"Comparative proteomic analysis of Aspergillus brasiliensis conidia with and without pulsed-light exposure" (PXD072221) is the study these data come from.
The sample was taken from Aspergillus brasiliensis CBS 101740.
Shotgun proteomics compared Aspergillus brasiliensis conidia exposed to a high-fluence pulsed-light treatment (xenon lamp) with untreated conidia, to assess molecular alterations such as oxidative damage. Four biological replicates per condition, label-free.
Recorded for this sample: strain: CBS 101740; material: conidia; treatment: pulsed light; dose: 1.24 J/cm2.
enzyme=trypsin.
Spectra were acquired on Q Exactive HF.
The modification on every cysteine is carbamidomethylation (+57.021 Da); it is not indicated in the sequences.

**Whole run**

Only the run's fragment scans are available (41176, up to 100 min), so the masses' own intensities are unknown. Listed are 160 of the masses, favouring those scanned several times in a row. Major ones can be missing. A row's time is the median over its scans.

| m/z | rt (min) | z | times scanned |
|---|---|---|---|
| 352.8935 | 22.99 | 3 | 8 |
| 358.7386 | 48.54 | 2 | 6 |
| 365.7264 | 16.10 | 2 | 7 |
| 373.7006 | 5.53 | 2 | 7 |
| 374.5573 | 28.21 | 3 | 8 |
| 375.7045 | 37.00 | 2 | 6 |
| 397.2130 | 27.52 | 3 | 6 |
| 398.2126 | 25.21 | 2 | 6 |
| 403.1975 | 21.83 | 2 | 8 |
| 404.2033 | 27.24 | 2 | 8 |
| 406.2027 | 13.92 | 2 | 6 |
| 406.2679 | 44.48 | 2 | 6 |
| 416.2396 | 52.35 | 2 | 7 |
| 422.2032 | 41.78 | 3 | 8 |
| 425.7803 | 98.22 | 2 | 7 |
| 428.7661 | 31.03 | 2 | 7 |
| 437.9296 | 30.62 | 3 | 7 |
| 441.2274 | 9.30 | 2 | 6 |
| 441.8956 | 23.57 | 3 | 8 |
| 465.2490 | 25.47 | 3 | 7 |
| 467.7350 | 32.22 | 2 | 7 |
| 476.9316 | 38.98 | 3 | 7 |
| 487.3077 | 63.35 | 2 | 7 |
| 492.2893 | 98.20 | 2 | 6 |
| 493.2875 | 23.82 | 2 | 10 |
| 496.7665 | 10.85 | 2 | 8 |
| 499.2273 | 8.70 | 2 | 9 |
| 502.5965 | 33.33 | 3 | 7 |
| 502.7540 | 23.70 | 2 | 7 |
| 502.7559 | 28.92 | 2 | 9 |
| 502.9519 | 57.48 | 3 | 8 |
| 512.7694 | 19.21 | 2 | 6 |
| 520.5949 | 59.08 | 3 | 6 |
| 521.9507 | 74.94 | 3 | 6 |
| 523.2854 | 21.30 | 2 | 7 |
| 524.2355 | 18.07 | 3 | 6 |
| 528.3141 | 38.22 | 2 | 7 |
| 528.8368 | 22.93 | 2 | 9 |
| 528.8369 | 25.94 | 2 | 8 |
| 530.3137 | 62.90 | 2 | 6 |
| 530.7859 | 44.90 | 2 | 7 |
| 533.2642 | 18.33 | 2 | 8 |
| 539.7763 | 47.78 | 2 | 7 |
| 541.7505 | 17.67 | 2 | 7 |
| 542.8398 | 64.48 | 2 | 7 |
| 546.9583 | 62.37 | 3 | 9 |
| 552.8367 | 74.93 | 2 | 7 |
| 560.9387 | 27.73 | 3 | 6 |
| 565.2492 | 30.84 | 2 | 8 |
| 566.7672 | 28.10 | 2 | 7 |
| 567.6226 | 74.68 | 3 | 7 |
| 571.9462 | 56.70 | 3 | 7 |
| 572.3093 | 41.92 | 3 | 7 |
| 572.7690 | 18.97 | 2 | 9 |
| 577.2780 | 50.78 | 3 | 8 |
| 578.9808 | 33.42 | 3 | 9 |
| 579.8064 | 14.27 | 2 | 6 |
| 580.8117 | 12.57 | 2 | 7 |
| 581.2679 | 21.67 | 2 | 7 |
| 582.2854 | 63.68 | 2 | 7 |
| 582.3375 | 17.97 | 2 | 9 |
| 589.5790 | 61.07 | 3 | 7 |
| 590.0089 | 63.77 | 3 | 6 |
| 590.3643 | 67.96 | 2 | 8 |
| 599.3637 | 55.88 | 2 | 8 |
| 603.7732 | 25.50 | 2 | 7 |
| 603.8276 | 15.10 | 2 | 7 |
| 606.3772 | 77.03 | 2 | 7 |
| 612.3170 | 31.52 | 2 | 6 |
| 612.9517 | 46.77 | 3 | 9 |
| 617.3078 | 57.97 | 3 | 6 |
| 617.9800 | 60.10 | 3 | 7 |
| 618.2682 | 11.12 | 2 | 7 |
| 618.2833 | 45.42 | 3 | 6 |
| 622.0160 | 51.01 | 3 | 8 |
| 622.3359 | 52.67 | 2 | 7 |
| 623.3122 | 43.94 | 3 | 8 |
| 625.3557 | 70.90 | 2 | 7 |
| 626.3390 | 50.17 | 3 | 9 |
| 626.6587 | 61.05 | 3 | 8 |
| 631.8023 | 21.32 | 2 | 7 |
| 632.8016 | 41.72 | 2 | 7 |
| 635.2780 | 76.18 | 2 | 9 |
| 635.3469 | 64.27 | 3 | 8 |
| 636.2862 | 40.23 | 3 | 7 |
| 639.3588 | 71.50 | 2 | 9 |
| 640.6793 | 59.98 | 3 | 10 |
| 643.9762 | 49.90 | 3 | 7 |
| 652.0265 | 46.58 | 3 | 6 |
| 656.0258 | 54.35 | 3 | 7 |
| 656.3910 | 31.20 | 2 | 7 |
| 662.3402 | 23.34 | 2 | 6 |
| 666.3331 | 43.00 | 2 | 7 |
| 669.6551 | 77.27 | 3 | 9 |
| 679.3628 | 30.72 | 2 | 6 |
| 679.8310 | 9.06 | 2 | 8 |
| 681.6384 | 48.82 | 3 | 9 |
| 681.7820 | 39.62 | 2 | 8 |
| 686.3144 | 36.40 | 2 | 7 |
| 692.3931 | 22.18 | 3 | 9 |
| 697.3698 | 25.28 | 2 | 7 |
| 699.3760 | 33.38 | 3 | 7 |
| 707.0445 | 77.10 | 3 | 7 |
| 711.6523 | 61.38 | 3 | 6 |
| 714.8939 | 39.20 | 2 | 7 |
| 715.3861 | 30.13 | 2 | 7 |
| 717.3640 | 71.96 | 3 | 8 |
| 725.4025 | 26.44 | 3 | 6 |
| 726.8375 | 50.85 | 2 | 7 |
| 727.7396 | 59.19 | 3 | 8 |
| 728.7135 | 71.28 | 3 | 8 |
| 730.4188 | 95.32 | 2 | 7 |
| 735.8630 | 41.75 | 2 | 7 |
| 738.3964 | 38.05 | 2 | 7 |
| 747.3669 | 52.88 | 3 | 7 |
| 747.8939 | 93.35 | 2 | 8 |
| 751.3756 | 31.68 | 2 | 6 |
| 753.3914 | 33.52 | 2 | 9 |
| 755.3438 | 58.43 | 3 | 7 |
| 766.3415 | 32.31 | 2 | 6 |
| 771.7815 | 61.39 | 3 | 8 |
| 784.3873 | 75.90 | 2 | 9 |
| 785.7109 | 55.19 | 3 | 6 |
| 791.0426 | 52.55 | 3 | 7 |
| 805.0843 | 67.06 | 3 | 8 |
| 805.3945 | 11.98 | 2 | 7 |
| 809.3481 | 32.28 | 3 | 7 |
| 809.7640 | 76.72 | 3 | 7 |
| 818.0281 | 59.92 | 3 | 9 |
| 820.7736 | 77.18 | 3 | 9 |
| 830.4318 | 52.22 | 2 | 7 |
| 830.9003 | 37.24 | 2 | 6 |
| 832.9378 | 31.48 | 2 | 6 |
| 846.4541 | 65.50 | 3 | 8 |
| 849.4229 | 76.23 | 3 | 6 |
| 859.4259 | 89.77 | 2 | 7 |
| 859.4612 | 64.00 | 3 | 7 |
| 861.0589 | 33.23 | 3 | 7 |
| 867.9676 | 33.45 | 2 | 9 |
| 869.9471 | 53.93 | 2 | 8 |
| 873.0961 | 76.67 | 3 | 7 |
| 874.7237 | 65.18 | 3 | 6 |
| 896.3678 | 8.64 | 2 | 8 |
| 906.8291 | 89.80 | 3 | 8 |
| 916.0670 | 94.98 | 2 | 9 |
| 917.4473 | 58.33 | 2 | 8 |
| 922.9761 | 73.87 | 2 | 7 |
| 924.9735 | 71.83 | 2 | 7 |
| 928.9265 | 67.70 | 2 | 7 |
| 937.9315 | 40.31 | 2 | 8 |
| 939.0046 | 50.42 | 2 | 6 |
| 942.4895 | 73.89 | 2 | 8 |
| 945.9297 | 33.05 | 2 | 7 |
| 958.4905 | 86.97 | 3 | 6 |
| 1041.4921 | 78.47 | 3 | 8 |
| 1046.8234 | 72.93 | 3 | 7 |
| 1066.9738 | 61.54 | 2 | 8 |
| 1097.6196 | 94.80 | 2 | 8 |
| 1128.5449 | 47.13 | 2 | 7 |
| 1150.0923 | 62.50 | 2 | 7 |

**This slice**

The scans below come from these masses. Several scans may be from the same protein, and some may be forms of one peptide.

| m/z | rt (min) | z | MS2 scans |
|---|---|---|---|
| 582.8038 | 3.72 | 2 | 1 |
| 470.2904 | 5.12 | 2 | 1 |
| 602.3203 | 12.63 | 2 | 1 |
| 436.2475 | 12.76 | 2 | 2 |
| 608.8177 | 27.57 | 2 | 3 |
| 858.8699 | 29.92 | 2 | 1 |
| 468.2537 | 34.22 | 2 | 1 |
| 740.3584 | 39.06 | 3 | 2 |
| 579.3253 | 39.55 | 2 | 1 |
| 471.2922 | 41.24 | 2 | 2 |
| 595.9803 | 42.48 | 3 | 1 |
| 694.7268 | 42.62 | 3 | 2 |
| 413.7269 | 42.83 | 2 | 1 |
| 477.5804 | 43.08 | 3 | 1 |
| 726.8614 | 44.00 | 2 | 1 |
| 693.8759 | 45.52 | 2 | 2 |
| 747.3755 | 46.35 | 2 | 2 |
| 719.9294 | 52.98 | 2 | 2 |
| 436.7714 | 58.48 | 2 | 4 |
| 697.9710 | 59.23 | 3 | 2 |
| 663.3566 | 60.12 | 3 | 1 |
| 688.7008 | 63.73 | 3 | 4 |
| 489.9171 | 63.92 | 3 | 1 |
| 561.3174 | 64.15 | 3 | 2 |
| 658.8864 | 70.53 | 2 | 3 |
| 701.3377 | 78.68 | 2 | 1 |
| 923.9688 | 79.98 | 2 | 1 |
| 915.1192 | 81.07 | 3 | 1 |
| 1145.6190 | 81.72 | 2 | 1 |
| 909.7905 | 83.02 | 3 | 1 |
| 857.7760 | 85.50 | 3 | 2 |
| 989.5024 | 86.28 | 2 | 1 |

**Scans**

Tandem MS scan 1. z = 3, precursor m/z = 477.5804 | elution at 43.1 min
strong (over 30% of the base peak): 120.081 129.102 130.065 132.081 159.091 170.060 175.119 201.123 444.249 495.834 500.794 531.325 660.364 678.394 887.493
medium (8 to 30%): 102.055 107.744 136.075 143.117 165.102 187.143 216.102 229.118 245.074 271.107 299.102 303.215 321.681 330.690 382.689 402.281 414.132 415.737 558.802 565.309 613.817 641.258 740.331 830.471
Explained peaks: [(175.12, "y1"), (303.22, "y2"), (402.28, "y3"), (531.33, "y4"), (660.36, "y5"), (330.69, "y5(2+)"), (830.47, "y7"), (415.74, "y7(2+)"), (887.49, "y8"), (444.25, "y8(2+)"), (500.79, "y9(2+)"), (321.68, "y5-H2O(2+)"), (613.82, "y11-H2O(2+)"), (201.12, "int DI-CO"), (229.12, "int DI"), (245.07, "int ED"), (102.06, "imm E"), (159.09, "imm W")]
Interpretation: WEDIGGLEEVKR (very strong)
Protein: Cell division control protein 48 (ASPBRDRAFT_59151, A0A1L9U660)

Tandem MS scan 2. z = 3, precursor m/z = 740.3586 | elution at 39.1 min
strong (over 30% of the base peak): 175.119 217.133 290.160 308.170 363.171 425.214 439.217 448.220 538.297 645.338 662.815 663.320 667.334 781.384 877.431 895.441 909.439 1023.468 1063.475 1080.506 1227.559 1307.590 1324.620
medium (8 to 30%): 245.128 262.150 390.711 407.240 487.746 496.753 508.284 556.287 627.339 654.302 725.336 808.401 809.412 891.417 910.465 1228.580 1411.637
Explained peaks: [(175.12, "y1"), (262.15, "y2"), (425.21, "y3"), (538.30, "y4"), (667.33, "y5"), (781.38, "y6"), (909.44, "y7"), (1023.47, "y8"), (1080.51, "y9"), (1227.56, "y10"), (1324.62, "y11"), (662.82, "y11(2+)"), (1411.64, "y12"), (308.17, "b3"), (407.24, "b4"), (508.28, "b5"), (645.34, "b6"), (808.40, "b7"), (895.44, "b8"), (448.22, "b8(2+)"), (496.75, "b9(2+)"), (245.13, "y2-NH3"), (891.42, "y7-H2O"), (1063.48, "y9-NH3"), (1307.59, "y11-NH3"), (654.30, "y11-NH3(2+)"), (290.16, "b3-H2O"), (627.34, "b6-H2O"), (877.43, "b8-H2O"), (439.22, "b8-H2O(2+)"), (487.75, "b9-H2O(2+)"), (663.32, "y11(2+) iso1")]
Interpretation: GIHVTHYSPFGNQNELYSR (very strong)
Protein: D-xylose reductase [NAD(P)H] (ASPBRDRAFT_174976, A0A1L9UR43)

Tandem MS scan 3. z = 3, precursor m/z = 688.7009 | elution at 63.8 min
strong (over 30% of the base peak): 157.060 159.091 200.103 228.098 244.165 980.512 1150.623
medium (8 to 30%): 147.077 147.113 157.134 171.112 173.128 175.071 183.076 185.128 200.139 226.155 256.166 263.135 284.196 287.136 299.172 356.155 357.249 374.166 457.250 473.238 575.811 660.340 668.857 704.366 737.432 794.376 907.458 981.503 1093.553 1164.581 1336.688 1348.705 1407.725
Explained peaks: [(147.11, "y1"), (244.17, "y2"), (357.25, "y3"), (737.43, "y7"), (980.51, "y9"), (1150.62, "y11"), (575.81, "y11(2+)"), (1336.69, "y12"), (668.86, "y12(2+)"), (1407.73, "y13"), (704.37, "y13(2+)"), (175.07, "b2"), (374.17, "b4"), (473.24, "b5"), (226.16, "y2-H2O"), (660.34, "y12-NH3(2+)"), (157.06, "b2-H2O"), (228.10, "b3-H2O"), (356.16, "b4-H2O"), (147.08, "a2"), (157.13, "int AL-CO"), (171.11, "int VA"), (185.13, "int AL"), (200.10, "int AQ"), (256.17, "int ALA"), (284.20, "int VAL"), (287.14, "int SAQ"), (299.17, "int AQV"), (159.09, "imm W")]
Interpretation: SSAQVALAWGINEGHSVLPK (very strong)
Protein: D-xylose reductase [NAD(P)H] (ASPBRDRAFT_174976, A0A1L9UR43)

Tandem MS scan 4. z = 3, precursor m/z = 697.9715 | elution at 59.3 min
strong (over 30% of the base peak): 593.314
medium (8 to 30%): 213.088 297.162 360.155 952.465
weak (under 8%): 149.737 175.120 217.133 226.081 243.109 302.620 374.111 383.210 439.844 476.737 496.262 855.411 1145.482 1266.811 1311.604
Explained peaks: [(175.12, "y1"), (496.26, "y4"), (593.31, "y5"), (297.16, "y5(2+)"), (855.41, "y7"), (952.47, "y8"), (476.74, "y8(2+)"), (1311.60, "y11"), (243.11, "b2"), (226.08, "b2-NH3"), (213.09, "int PD"), (360.16, "int FPD")]
Interpretation: NQCGSSFPDFPFDPPSHR (strong)
Protein: Uncharacterized protein (ASPBRDRAFT_123856, A0A1L9UM59)

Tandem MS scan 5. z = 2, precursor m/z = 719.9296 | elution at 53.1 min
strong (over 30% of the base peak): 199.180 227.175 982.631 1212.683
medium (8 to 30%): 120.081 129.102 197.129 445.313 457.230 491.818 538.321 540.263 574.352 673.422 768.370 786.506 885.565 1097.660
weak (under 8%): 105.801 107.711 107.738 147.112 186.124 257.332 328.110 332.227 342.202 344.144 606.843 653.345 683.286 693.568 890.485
Explained peaks: [(147.11, "y1"), (332.23, "y3"), (445.31, "y4"), (574.35, "y5"), (673.42, "y6"), (786.51, "y7"), (885.57, "y8"), (982.63, "y9"), (491.82, "y9(2+)"), (1097.66, "y10"), (1212.68, "y11"), (606.84, "y11(2+)"), (227.18, "b2"), (342.20, "b3"), (457.23, "b4"), (653.35, "b6"), (129.10, "y1-H2O"), (199.18, "a2"), (186.12, "int GK"), (197.13, "int PV"), (328.11, "int DDP"), (344.14, "int IDD"), (538.32, "int PVLVE")]
Interpretation: LIDDPVLVEIGKK (very strong)
Protein: D-xylose reductase [NAD(P)H] (ASPBRDRAFT_174976, A0A1L9UR43)

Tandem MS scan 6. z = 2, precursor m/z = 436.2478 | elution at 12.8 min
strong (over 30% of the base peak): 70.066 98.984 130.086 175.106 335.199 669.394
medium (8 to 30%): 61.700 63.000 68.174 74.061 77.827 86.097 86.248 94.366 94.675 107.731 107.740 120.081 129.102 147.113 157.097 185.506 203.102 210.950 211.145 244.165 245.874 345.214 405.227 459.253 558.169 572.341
Explained peaks: [(147.11, "y1"), (244.17, "y2"), (345.21, "y3"), (459.25, "y4"), (572.34, "y5"), (669.39, "y6"), (335.20, "y6(2+)"), (203.10, "b2"), (129.10, "y1-H2O"), (130.09, "y1-NH3"), (74.06, "a1"), (175.11, "a2"), (211.15, "int PL"), (70.07, "imm P"), (86.10, "imm L/I")]
Interpretation: TTPLNTPK (very strong)
Protein: 60S ribosomal protein L36 (ASPBRDRAFT_128102, A0A1L9UI65)

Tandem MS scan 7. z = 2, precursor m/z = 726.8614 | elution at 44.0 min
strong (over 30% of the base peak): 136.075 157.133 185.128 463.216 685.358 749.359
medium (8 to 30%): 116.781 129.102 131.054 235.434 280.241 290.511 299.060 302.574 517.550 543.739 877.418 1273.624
Explained peaks: [(749.36, "y7"), (877.42, "y8"), (185.13, "b2"), (463.22, "b4"), (685.36, "y7-CH4SO"), (157.13, "a2"), (136.08, "imm Y")]
Interpretation: ALYDLQPTATM[+15.9949]GR (strong)
Protein: FAD-binding PCMH-type domain-containing protein (ASPBRDRAFT_46593, A0A1L9U9V7)

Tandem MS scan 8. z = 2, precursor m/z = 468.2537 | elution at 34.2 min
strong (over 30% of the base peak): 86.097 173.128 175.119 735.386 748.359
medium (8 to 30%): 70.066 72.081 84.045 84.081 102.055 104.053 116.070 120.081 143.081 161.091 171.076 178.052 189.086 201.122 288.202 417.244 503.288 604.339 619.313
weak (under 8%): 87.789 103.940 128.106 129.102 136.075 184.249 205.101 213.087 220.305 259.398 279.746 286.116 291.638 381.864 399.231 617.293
Explained peaks: [(175.12, "y1"), (503.29, "y4"), (604.34, "y5"), (735.39, "y6"), (201.12, "b2"), (173.13, "a2"), (86.10, "imm L/I"), (104.05, "imm M")]
Interpretation: SIMTNLTR (strong)
Protein: Glutamate decarboxylase (ASPBRDRAFT_46120, A0A1L9UAY6)

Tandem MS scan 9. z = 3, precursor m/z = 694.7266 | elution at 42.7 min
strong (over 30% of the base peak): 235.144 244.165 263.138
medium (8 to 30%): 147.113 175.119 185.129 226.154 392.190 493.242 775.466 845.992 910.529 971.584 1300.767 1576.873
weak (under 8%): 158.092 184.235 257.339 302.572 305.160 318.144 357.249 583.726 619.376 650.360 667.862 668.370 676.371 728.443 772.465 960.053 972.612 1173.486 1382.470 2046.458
Explained peaks: [(147.11, "y1"), (244.17, "y2"), (357.25, "y3"), (619.38, "y5"), (775.47, "y7"), (971.58, "y9"), (772.47, "y15(2+)"), (845.99, "y16(2+)"), (910.53, "y17(2+)"), (960.05, "y18(2+)"), (263.14, "b2"), (226.15, "y2-H2O"), (235.14, "a2")]
Interpretation: YVEFGTTGKKPVGVYVLPK (very strong)
Protein: Adenosylhomocysteinase (ASPBRDRAFT_523937, A0A1L9UR08)

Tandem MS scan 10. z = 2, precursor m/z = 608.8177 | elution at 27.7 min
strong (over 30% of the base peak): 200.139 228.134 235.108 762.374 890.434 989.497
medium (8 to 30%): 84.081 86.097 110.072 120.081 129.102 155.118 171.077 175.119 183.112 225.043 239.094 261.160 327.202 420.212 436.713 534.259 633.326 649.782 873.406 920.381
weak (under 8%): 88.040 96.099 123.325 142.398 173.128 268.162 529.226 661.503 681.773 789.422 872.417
Explained peaks: none
Interpretation: no confident match

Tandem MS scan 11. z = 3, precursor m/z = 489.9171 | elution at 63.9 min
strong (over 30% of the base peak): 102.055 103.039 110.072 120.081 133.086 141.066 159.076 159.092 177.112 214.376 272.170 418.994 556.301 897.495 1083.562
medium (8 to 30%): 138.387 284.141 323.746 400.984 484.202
Explained peaks: [(272.17, "y2"), (556.30, "y4"), (897.50, "y7"), (1083.56, "y8"), (159.08, "b2"), (141.07, "b2-H2O"), (284.14, "int PW"), (102.06, "imm E"), (110.07, "imm H"), (120.08, "imm F"), (159.09, "imm W")]
Interpretation: GTEPWELVFHPR (strong)
Protein: Isochorismatase-like domain-containing protein (ASPBRDRAFT_154052, A0A1L9UHC8)

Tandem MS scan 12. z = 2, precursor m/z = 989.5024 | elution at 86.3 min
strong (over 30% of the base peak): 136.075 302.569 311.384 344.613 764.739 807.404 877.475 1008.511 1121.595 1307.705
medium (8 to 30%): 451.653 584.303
Explained peaks: [(877.48, "y7"), (1008.51, "y8"), (1121.60, "y9"), (1307.71, "y11"), (136.08, "imm Y")]
Interpretation: YTIYESVIMPIESYLR isolated at M+1 (strong)
Protein: Oleate hydratase (ASPBRDRAFT_133809, A0A1L9U9A2)

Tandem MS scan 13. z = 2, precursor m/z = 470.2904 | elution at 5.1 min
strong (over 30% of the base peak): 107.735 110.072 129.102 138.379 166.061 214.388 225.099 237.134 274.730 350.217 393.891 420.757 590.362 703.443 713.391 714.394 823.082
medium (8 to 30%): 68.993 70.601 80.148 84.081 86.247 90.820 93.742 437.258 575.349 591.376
Explained peaks: [(590.36, "y5"), (703.44, "y6"), (420.76, "y7(2+)"), (237.13, "b2"), (350.22, "b3"), (437.26, "b4"), (129.10, "y1-H2O"), (84.08, "imm K-NH3"), (110.07, "imm H")]
Interpretation: VHLSTVRK (very strong)
Protein: Glutamate decarboxylase (ASPBRDRAFT_46120, A0A1L9UAY6)

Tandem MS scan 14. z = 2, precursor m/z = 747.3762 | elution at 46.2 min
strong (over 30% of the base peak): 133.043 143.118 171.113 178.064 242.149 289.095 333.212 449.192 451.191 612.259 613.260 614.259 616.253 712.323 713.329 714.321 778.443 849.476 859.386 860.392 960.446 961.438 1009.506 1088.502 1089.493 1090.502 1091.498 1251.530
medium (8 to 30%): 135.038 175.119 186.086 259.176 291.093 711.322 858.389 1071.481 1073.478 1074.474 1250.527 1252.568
Explained peaks: [(333.21, "y3"), (778.44, "y7"), (849.48, "y8"), (1009.51, "y9"), (171.11, "b2"), (242.15, "b3"), (143.12, "a2"), (133.04, "imm C(cam)")]
Interpretation: AVANECAANFISVK (strong)
Protein: Cell division control protein 48 (ASPBRDRAFT_59151, A0A1L9U660)

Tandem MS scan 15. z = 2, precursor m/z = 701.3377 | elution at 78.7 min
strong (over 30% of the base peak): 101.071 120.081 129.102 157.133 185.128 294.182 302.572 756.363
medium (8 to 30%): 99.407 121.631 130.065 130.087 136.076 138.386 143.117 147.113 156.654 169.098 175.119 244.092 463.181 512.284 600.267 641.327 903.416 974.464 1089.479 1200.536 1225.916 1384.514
Explained peaks: [(147.11, "y1"), (294.18, "y2"), (512.28, "y4"), (641.33, "y5"), (756.36, "y6"), (903.42, "y7"), (974.46, "y8"), (1089.48, "y9"), (185.13, "b2"), (129.10, "y1-H2O"), (130.09, "y1-NH3"), (1200.54, "y10-NH3"), (600.27, "y10-H2O(2+)"), (157.13, "a2"), (244.09, "int QD"), (463.18, "int AFDE"), (101.07, "imm Q"), (120.08, "imm F")]
Interpretation: AIQDAFDEAFFK (very strong)
Protein: Oleate hydratase (ASPBRDRAFT_133809, A0A1L9U9A2)

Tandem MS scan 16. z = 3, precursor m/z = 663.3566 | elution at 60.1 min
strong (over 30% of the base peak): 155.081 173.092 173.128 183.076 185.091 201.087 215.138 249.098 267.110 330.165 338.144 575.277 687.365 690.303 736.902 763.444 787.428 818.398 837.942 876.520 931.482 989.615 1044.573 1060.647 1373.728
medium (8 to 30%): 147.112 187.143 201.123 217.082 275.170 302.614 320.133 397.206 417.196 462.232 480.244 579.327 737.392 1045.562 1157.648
Explained peaks: [(147.11, "y1"), (275.17, "y2"), (575.28, "y5"), (690.30, "y6"), (818.40, "y7"), (931.48, "y8"), (1044.57, "y9"), (1157.65, "y10"), (579.33, "y10(2+)"), (1373.73, "y12"), (687.37, "y12(2+)"), (736.90, "y13(2+)"), (787.43, "y14(2+)"), (837.94, "y15(2+)"), (201.09, "b2"), (183.08, "b2-H2O"), (397.21, "b4-H2O"), (173.09, "a2"), (173.13, "int TV-CO"), (187.14, "int LT-CO"), (201.12, "int TV"), (215.14, "int LT"), (217.08, "int SE"), (330.17, "int SEI"), (417.20, "int TVSE")]
Interpretation: EALTTVSEIILKDNGEQK (very strong)
Protein: Oleate hydratase (ASPBRDRAFT_133809, A0A1L9U9A2)

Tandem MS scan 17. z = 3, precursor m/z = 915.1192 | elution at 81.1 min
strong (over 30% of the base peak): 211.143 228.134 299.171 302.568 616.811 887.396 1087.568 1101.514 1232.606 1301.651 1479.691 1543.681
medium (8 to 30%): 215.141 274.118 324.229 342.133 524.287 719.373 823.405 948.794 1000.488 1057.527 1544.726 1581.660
Explained peaks: [(524.29, "y4"), (887.40, "y7"), (1000.49, "y8"), (1101.51, "y9"), (1543.68, "y13"), (228.13, "b2"), (299.17, "b3"), (1087.57, "b10"), (1479.69, "y13-CH4SO")]
Interpretation: NLALVGQYVEIPEDTTLSM[+15.9949]EYSVR (strong)
Protein: Oleate hydratase (ASPBRDRAFT_133809, A0A1L9U9A2)

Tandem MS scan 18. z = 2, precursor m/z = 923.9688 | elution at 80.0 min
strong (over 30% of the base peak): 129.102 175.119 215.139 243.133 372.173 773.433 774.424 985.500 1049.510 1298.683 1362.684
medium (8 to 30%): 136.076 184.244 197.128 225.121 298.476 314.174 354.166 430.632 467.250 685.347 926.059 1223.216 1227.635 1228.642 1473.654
Explained peaks: [(175.12, "y1"), (773.43, "y7"), (1049.51, "y9"), (1362.68, "y12"), (243.13, "b2"), (372.17, "b3"), (685.35, "b6"), (1227.64, "y11-CH4SO"), (1298.68, "y12-CH4SO"), (225.12, "b2-H2O"), (354.17, "b3-H2O"), (467.25, "b4-H2O"), (215.14, "a2"), (1228.64, "y11-CH4SO iso1")]
Interpretation: EIELAEIEM[+15.9949]PGLMSIR (strong)
Protein: Adenosylhomocysteinase (ASPBRDRAFT_523937, A0A1L9UR08)

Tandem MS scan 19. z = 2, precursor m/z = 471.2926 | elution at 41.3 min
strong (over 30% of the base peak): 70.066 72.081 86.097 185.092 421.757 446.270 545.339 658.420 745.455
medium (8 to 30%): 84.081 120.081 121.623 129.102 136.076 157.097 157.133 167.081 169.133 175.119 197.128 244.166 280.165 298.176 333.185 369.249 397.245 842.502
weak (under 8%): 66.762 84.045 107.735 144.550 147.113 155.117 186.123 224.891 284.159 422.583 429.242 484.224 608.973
Explained peaks: [(175.12, "y1"), (333.19, "y3"), (446.27, "y4"), (545.34, "y5"), (658.42, "y6"), (745.46, "y7"), (842.50, "y8"), (421.76, "y8(2+)"), (197.13, "b2"), (284.16, "b3"), (397.25, "b4"), (429.24, "y4-NH3"), (169.13, "a2"), (369.25, "a4"), (157.10, "int PS-CO"), (167.08, "int PS-H2O"), (185.09, "int PS"), (280.17, "int PSL-H2O"), (298.18, "int PSL"), (70.07, "imm P"), (72.08, "imm V"), (86.10, "imm L/I")]
Interpretation: VPSLVISAR (very strong)
Protein: FAD-binding PCMH-type domain-containing protein (ASPBRDRAFT_46593, A0A1L9U9V7)

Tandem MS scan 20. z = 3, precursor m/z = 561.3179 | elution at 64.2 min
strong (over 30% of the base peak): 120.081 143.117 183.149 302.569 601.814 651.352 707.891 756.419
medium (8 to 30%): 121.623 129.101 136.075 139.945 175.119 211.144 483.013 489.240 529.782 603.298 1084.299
Explained peaks: [(175.12, "y1"), (489.24, "y4"), (601.81, "y10(2+)"), (651.35, "y11(2+)"), (707.89, "y12(2+)"), (756.42, "y13(2+)"), (143.12, "a2"), (183.15, "int LP-CO"), (211.14, "int LP"), (120.08, "imm F")]
Interpretation: GLPLVAFRLPEQEGR (strong)
Protein: Glutamate decarboxylase (ASPBRDRAFT_46120, A0A1L9UAY6)

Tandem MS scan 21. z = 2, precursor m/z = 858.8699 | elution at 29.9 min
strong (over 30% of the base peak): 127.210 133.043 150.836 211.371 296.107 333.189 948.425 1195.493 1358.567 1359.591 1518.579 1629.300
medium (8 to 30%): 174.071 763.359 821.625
Explained peaks: [(333.19, "y3"), (763.36, "y7"), (948.43, "y9"), (1195.49, "y11"), (1358.57, "y12"), (1518.58, "y13"), (133.04, "imm C(cam)")]
Interpretation: VVCYSCGQSDLDASR (strong)
Protein: Ubiquitin carboxyl-terminal hydrolase (ASPBRDRAFT_191639, A0A1L9UV15)

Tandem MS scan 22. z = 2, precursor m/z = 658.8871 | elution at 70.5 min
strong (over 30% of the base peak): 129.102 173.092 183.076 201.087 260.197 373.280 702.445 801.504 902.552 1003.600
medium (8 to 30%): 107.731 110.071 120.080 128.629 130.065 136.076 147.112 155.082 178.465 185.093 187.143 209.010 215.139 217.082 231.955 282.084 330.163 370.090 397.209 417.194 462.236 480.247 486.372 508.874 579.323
Compared with scan 16, this peptide measures about 671.29 Da lighter. Recurring here: scan 16's b2 and y1. Shifted by that mass: that scan's y8 to 260.20 (y2 here), y9 to 373.28 (y3 here), y12 to 702.45 (y6 here).
Explained peaks: [(147.11, "y1"), (260.20, "y2"), (373.28, "y3"), (702.45, "y6"), (801.50, "y7"), (902.55, "y8"), (1003.60, "y9"), (201.09, "b2"), (129.10, "y1-H2O"), (183.08, "b2-H2O"), (397.21, "b4-H2O"), (173.09, "a2"), (187.14, "int LT-CO"), (215.14, "int LT"), (217.08, "int SE"), (330.16, "int SEI"), (417.19, "int TVSE")]
Interpretation: EALTTVSEIILK (very strong)
Protein: Oleate hydratase (ASPBRDRAFT_133809, A0A1L9U9A2)

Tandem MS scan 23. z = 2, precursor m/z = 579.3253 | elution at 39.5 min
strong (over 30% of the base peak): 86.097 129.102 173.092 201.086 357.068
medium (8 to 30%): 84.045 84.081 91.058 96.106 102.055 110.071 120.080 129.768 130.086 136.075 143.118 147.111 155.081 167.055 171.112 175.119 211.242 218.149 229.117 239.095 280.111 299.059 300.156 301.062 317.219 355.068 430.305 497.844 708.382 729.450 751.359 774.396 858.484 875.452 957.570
Explained peaks: [(147.11, "y1"), (218.15, "y2"), (317.22, "y3"), (430.31, "y4"), (729.45, "y7"), (858.48, "y8"), (957.57, "y9"), (201.09, "b2"), (300.16, "b3"), (129.10, "y1-H2O"), (130.09, "y1-NH3"), (173.09, "a2"), (143.12, "int VA-CO"), (171.11, "int VA"), (229.12, "int EV"), (84.05, "imm E-H2O"), (84.08, "imm K-NH3"), (86.10, "imm L/I"), (102.06, "imm E")]
Interpretation: AEVEGEILVAK (very strong)
Protein: Isochorismatase-like domain-containing protein (ASPBRDRAFT_154052, A0A1L9UHC8)

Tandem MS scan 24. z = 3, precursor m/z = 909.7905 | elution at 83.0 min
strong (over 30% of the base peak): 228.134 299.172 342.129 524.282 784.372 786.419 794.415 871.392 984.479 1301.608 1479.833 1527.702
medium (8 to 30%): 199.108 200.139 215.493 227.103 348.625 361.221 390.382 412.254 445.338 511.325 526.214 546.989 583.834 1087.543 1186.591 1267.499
Against scan 17, the neutral mass is about 15.99 Da lighter. Shared peaks include scan 17's b2, b3 and y4. Shifted by that mass: scan 17's y7 to 871.39, y13 to 1527.70.
Explained peaks: [(361.22, "y3"), (524.28, "y4"), (784.37, "y6"), (871.39, "y7"), (984.48, "y8"), (1186.59, "y10"), (1301.61, "y11"), (1527.70, "y13"), (228.13, "b2"), (299.17, "b3"), (412.25, "b4"), (511.33, "b5"), (200.14, "a2"), (199.11, "int PE-CO"), (227.10, "int PE"), (342.13, "int PED")]
Interpretation: NLALVGQYVEIPEDTTLSMEYSVR (very strong)
Protein: Oleate hydratase (ASPBRDRAFT_133809, A0A1L9U9A2)

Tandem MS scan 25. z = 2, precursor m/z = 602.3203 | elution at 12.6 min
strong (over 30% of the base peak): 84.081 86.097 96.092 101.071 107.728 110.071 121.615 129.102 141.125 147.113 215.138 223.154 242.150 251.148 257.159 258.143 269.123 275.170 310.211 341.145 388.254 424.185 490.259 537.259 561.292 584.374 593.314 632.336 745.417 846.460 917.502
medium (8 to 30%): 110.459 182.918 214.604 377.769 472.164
Explained peaks: [(147.11, "y1"), (490.26, "y5"), (561.29, "y6"), (632.34, "y7"), (745.42, "y8"), (846.46, "y9"), (917.50, "y10"), (129.10, "y1-H2O"), (269.12, "b3-H2O"), (341.15, "b4-NH3"), (101.07, "a1"), (593.31, "p-H2O(2+)"), (84.08, "imm K-NH3"), (86.10, "imm L/I")]
Interpretation: QSAATLAAGQGTK (very strong)
Protein: Eukaryotic translation initiation factor 3 subunit A (TIF32, A0A1L9UTE8)

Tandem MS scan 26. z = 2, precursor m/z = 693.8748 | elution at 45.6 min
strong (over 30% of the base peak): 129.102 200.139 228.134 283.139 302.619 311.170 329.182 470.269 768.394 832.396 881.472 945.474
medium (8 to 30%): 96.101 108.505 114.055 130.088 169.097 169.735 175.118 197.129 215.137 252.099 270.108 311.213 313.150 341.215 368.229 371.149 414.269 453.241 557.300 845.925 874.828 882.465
Explained peaks: [(175.12, "y1"), (470.27, "y4"), (557.30, "y5"), (832.40, "y8"), (945.47, "y9"), (215.14, "b2"), (329.18, "b3"), (453.24, "y4-NH3"), (768.39, "y8-CH4SO"), (197.13, "b2-H2O"), (311.17, "b3-H2O"), (341.22, "int NLL")]
Interpretation: LTNLLGM[+15.9949]ASPPTR (very strong)
Protein: Eukaryotic translation initiation factor 3 subunit A (TIF32, A0A1L9UTE8)

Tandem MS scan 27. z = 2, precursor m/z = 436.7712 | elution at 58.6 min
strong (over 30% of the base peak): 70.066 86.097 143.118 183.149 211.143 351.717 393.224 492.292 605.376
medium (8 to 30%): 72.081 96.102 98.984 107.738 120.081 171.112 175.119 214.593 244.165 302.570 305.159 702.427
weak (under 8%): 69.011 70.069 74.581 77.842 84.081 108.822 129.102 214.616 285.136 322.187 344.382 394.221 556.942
Explained peaks: [(175.12, "y1"), (322.19, "y2"), (393.22, "y3"), (492.29, "y4"), (605.38, "y5"), (702.43, "y6"), (351.72, "y6(2+)"), (171.11, "b2"), (305.16, "y2-NH3"), (143.12, "a2"), (183.15, "int LP-CO"), (211.14, "int LP"), (70.07, "imm P"), (72.08, "imm V"), (86.10, "imm L/I"), (120.08, "imm F")]
Interpretation: GLPLVAFR (very strong)
Protein: Glutamate decarboxylase (ASPBRDRAFT_46120, A0A1L9UAY6)

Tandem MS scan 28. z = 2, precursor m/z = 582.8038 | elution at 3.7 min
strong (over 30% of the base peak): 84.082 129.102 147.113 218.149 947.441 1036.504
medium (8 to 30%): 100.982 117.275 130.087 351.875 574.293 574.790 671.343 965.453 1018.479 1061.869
Explained peaks: [(147.11, "y1"), (218.15, "y2"), (965.45, "y8"), (1036.50, "y9"), (671.34, "b6"), (947.44, "b8"), (1018.48, "b9"), (129.10, "y1-H2O"), (130.09, "y1-NH3"), (574.29, "p-NH3(2+)"), (84.08, "imm K-NH3"), (574.79, "p-NH3(2+) iso1")]
Interpretation: KAAERDFEAK (very strong)
Protein: Eukaryotic translation initiation factor 3 subunit A (TIF32, A0A1L9UTE8)

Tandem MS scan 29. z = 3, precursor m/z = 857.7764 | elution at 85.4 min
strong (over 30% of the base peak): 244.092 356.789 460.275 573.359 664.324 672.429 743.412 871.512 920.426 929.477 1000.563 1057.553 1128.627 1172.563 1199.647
Explained peaks: [(460.28, "y4"), (573.36, "y5"), (672.43, "y6"), (871.51, "y8"), (1000.56, "y9"), (1128.63, "y10"), (1199.65, "y11"), (743.41, "b8"), (929.48, "b9"), (1057.55, "b10"), (1172.56, "b11"), (244.09, "int QD")]
Interpretation: IPAVGFGTWQDAEAQEQAVLEAIK (strong)
Protein: D-xylose reductase [NAD(P)H] (ASPBRDRAFT_174976, A0A1L9UR43)

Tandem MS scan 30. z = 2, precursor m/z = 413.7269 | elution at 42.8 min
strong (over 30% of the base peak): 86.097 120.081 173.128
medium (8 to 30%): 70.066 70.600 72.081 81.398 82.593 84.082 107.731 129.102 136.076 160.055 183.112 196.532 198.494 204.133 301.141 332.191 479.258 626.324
Explained peaks: [(204.13, "y2"), (332.19, "y3"), (479.26, "y4"), (626.32, "y5"), (129.10, "y1-H2O"), (183.11, "b2-H2O"), (173.13, "a2"), (84.08, "imm K-NH3"), (86.10, "imm L/I"), (120.08, "imm F")]
Interpretation: SLFFQGK (very strong)
Protein: Uncharacterized protein (ASPBRDRAFT_46701, A0A1L9U9Y3)

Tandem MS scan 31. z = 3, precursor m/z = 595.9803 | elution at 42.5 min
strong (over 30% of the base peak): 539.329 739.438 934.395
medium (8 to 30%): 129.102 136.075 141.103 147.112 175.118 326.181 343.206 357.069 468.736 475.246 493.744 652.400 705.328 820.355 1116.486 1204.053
Explained peaks: [(175.12, "y1"), (343.21, "y3"), (539.33, "y5"), (739.44, "y7"), (705.33, "b6"), (820.36, "b7"), (934.40, "b8"), (326.18, "y3-NH3"), (1116.49, "b10-H2O"), (136.08, "imm Y")]
Interpretation: YRADAQDNISIPVPAR (strong)
Protein: Ubiquitin carboxyl-terminal hydrolase (ASPBRDRAFT_191639, A0A1L9UV15)

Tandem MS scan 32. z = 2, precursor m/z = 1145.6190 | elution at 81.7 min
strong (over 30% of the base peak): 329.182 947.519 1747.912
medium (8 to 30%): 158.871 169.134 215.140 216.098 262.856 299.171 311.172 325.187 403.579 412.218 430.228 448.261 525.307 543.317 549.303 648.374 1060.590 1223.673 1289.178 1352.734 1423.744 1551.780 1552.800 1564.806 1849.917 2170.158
Explained peaks: [(448.26, "y4"), (549.30, "y5"), (648.37, "y6"), (947.52, "y9"), (1060.59, "y10"), (1223.67, "y11"), (1352.73, "y12"), (1423.74, "y13"), (1551.78, "y14"), (1747.91, "y16"), (329.18, "b3"), (543.32, "b5"), (311.17, "b3-H2O"), (525.31, "b5-H2O"), (215.14, "int LT"), (216.10, "int SQ"), (299.17, "int VQA"), (325.19, "int PVQ"), (430.23, "int SQLT")]
Interpretation: LSQLTPVQAEYLGLEVTGPFK (strong)
Protein: Adenosylhomocysteinase (ASPBRDRAFT_523937, A0A1L9UR08)

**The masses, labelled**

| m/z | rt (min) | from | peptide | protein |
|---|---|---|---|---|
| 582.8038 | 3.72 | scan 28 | KAAERDFEAK | TIF32 |
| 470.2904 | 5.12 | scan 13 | VHLSTVRK | Glutamate decarboxylase (A0A1L9UAY6) |
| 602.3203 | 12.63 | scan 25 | QSAATLAAGQGTK | TIF32 |
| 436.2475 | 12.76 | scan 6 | TTPLNTPK | 60S ribosomal protein L36 (A0A1L9UI65) |
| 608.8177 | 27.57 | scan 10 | unknown | - |
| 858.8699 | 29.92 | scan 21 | VVCYSCGQSDLDASR | Ubiquitin carboxyl-terminal hydrolase (A0A1L9UV15) |
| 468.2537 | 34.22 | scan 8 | SIMTNLTR | Glutamate decarboxylase (A0A1L9UAY6) |
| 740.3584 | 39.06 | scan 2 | GIHVTHYSPFGNQNELYSR | D-xylose reductase [NAD(P)H] (A0A1L9UR43) |
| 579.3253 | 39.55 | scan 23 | AEVEGEILVAK | Isochorismatase-like domain-containing protein (A0A1L9UHC8) |
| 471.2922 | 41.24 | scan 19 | VPSLVISAR | FAD-binding PCMH-type domain-containing protein (A0A1L9U9V7) |
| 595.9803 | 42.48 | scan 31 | YRADAQDNISIPVPAR | Ubiquitin carboxyl-terminal hydrolase (A0A1L9UV15) |
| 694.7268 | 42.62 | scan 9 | YVEFGTTGKKPVGVYVLPK | Adenosylhomocysteinase (A0A1L9UR08) |
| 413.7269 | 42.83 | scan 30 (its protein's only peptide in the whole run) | SLFFQGK | Uncharacterized protein (A0A1L9U9Y3) (rests on one peptide) |
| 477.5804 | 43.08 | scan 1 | WEDIGGLEEVKR | Cell division control protein 48 (A0A1L9U660) |
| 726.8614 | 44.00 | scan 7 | ALYDLQPTATM[+15.9949]GR | FAD-binding PCMH-type domain-containing protein (A0A1L9U9V7) |
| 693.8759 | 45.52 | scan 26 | LTNLLGM[+15.9949]ASPPTR | TIF32 |
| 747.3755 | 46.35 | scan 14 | AVANECAANFISVK | Cell division control protein 48 (A0A1L9U660) |
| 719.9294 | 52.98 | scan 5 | LIDDPVLVEIGKK | D-xylose reductase [NAD(P)H] (A0A1L9UR43) |
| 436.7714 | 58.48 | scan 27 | GLPLVAFR | Glutamate decarboxylase (A0A1L9UAY6) |
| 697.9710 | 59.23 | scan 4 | NQCGSSFPDFPFDPPSHR | Uncharacterized protein (A0A1L9UM59) |
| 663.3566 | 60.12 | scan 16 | EALTTVSEIILKDNGEQK | Oleate hydratase (A0A1L9U9A2) |
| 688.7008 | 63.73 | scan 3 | SSAQVALAWGINEGHSVLPK | D-xylose reductase [NAD(P)H] (A0A1L9UR43) |
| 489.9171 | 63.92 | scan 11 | GTEPWELVFHPR | Isochorismatase-like domain-containing protein (A0A1L9UHC8) |
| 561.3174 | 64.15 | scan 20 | GLPLVAFRLPEQEGR | Glutamate decarboxylase (A0A1L9UAY6) |
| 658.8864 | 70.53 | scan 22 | EALTTVSEIILK | Oleate hydratase (A0A1L9U9A2) |
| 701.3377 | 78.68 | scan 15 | AIQDAFDEAFFK | Oleate hydratase (A0A1L9U9A2) |
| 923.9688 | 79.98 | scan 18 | EIELAEIEM[+15.9949]PGLMSIR | Adenosylhomocysteinase (A0A1L9UR08) |
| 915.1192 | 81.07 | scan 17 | NLALVGQYVEIPEDTTLSM[+15.9949]EYSVR | Oleate hydratase (A0A1L9U9A2) |
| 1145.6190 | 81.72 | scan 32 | LSQLTPVQAEYLGLEVTGPFK | Adenosylhomocysteinase (A0A1L9UR08) |
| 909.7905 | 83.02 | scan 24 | NLALVGQYVEIPEDTTLSMEYSVR | Oleate hydratase (A0A1L9U9A2) |
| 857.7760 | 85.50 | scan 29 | IPAVGFGTWQDAEAQEQAVLEAIK | D-xylose reductase [NAD(P)H] (A0A1L9UR43) |
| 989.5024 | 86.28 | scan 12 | YTIYESVIMPIESYLR isolated at M+1 | Oleate hydratase (A0A1L9U9A2) |

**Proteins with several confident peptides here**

- Scans 1 and 14: 2 peptides of Cell division control protein 48 (ASPBRDRAFT_59151, A0A1L9U660). These scans cover residues 495-506 and 549-562 of its 820 residues.
- Scans 2, 3, 5 and 29: 4 peptides of D-xylose reductase [NAD(P)H] (ASPBRDRAFT_174976, A0A1L9UR43). These scans cover residues 13-36, 197-215, 222-234 and 238-257 of its 311 residues.
- Scans 7 and 19: 2 peptides of FAD-binding PCMH-type domain-containing protein (ASPBRDRAFT_46593, A0A1L9U9V7). These scans cover residues 265-273 and 286-298 of its 466 residues.
- Scans 8, 13, 20 and 27: 4 peptides of Glutamate decarboxylase (ASPBRDRAFT_46120, A0A1L9UAY6). These scans cover residues 2-9, 357-364 and 388-402 of its 509 residues.
- Scans 9, 18 and 32: 3 peptides of Adenosylhomocysteinase (ASPBRDRAFT_523937, A0A1L9UR08). These scans cover residues 22-37, 387-405 and 423-443 of its 449 residues.
- Scans 11 and 23: 2 peptides of Isochorismatase-like domain-containing protein (ASPBRDRAFT_154052, A0A1L9UHC8). These scans cover residues 72-94 of its 195 residues.
- Scans 12, 15, 16, 17, 22 and 24: 5 peptides of Oleate hydratase (ASPBRDRAFT_133809, A0A1L9U9A2). These scans cover residues 161-172, 219-234, 255-272 and 481-504 of its 538 residues.
- Scans 21 and 31: 2 peptides of Ubiquitin carboxyl-terminal hydrolase (ASPBRDRAFT_191639, A0A1L9UV15). These scans cover residues 108-122 and 455-470 of its 780 residues.
- Scans 25, 26 and 28: 3 peptides of Eukaryotic translation initiation factor 3 subunit A (TIF32, A0A1L9UTE8). These scans cover residues 316-328, 379-391 and 809-818 of its 1079 residues.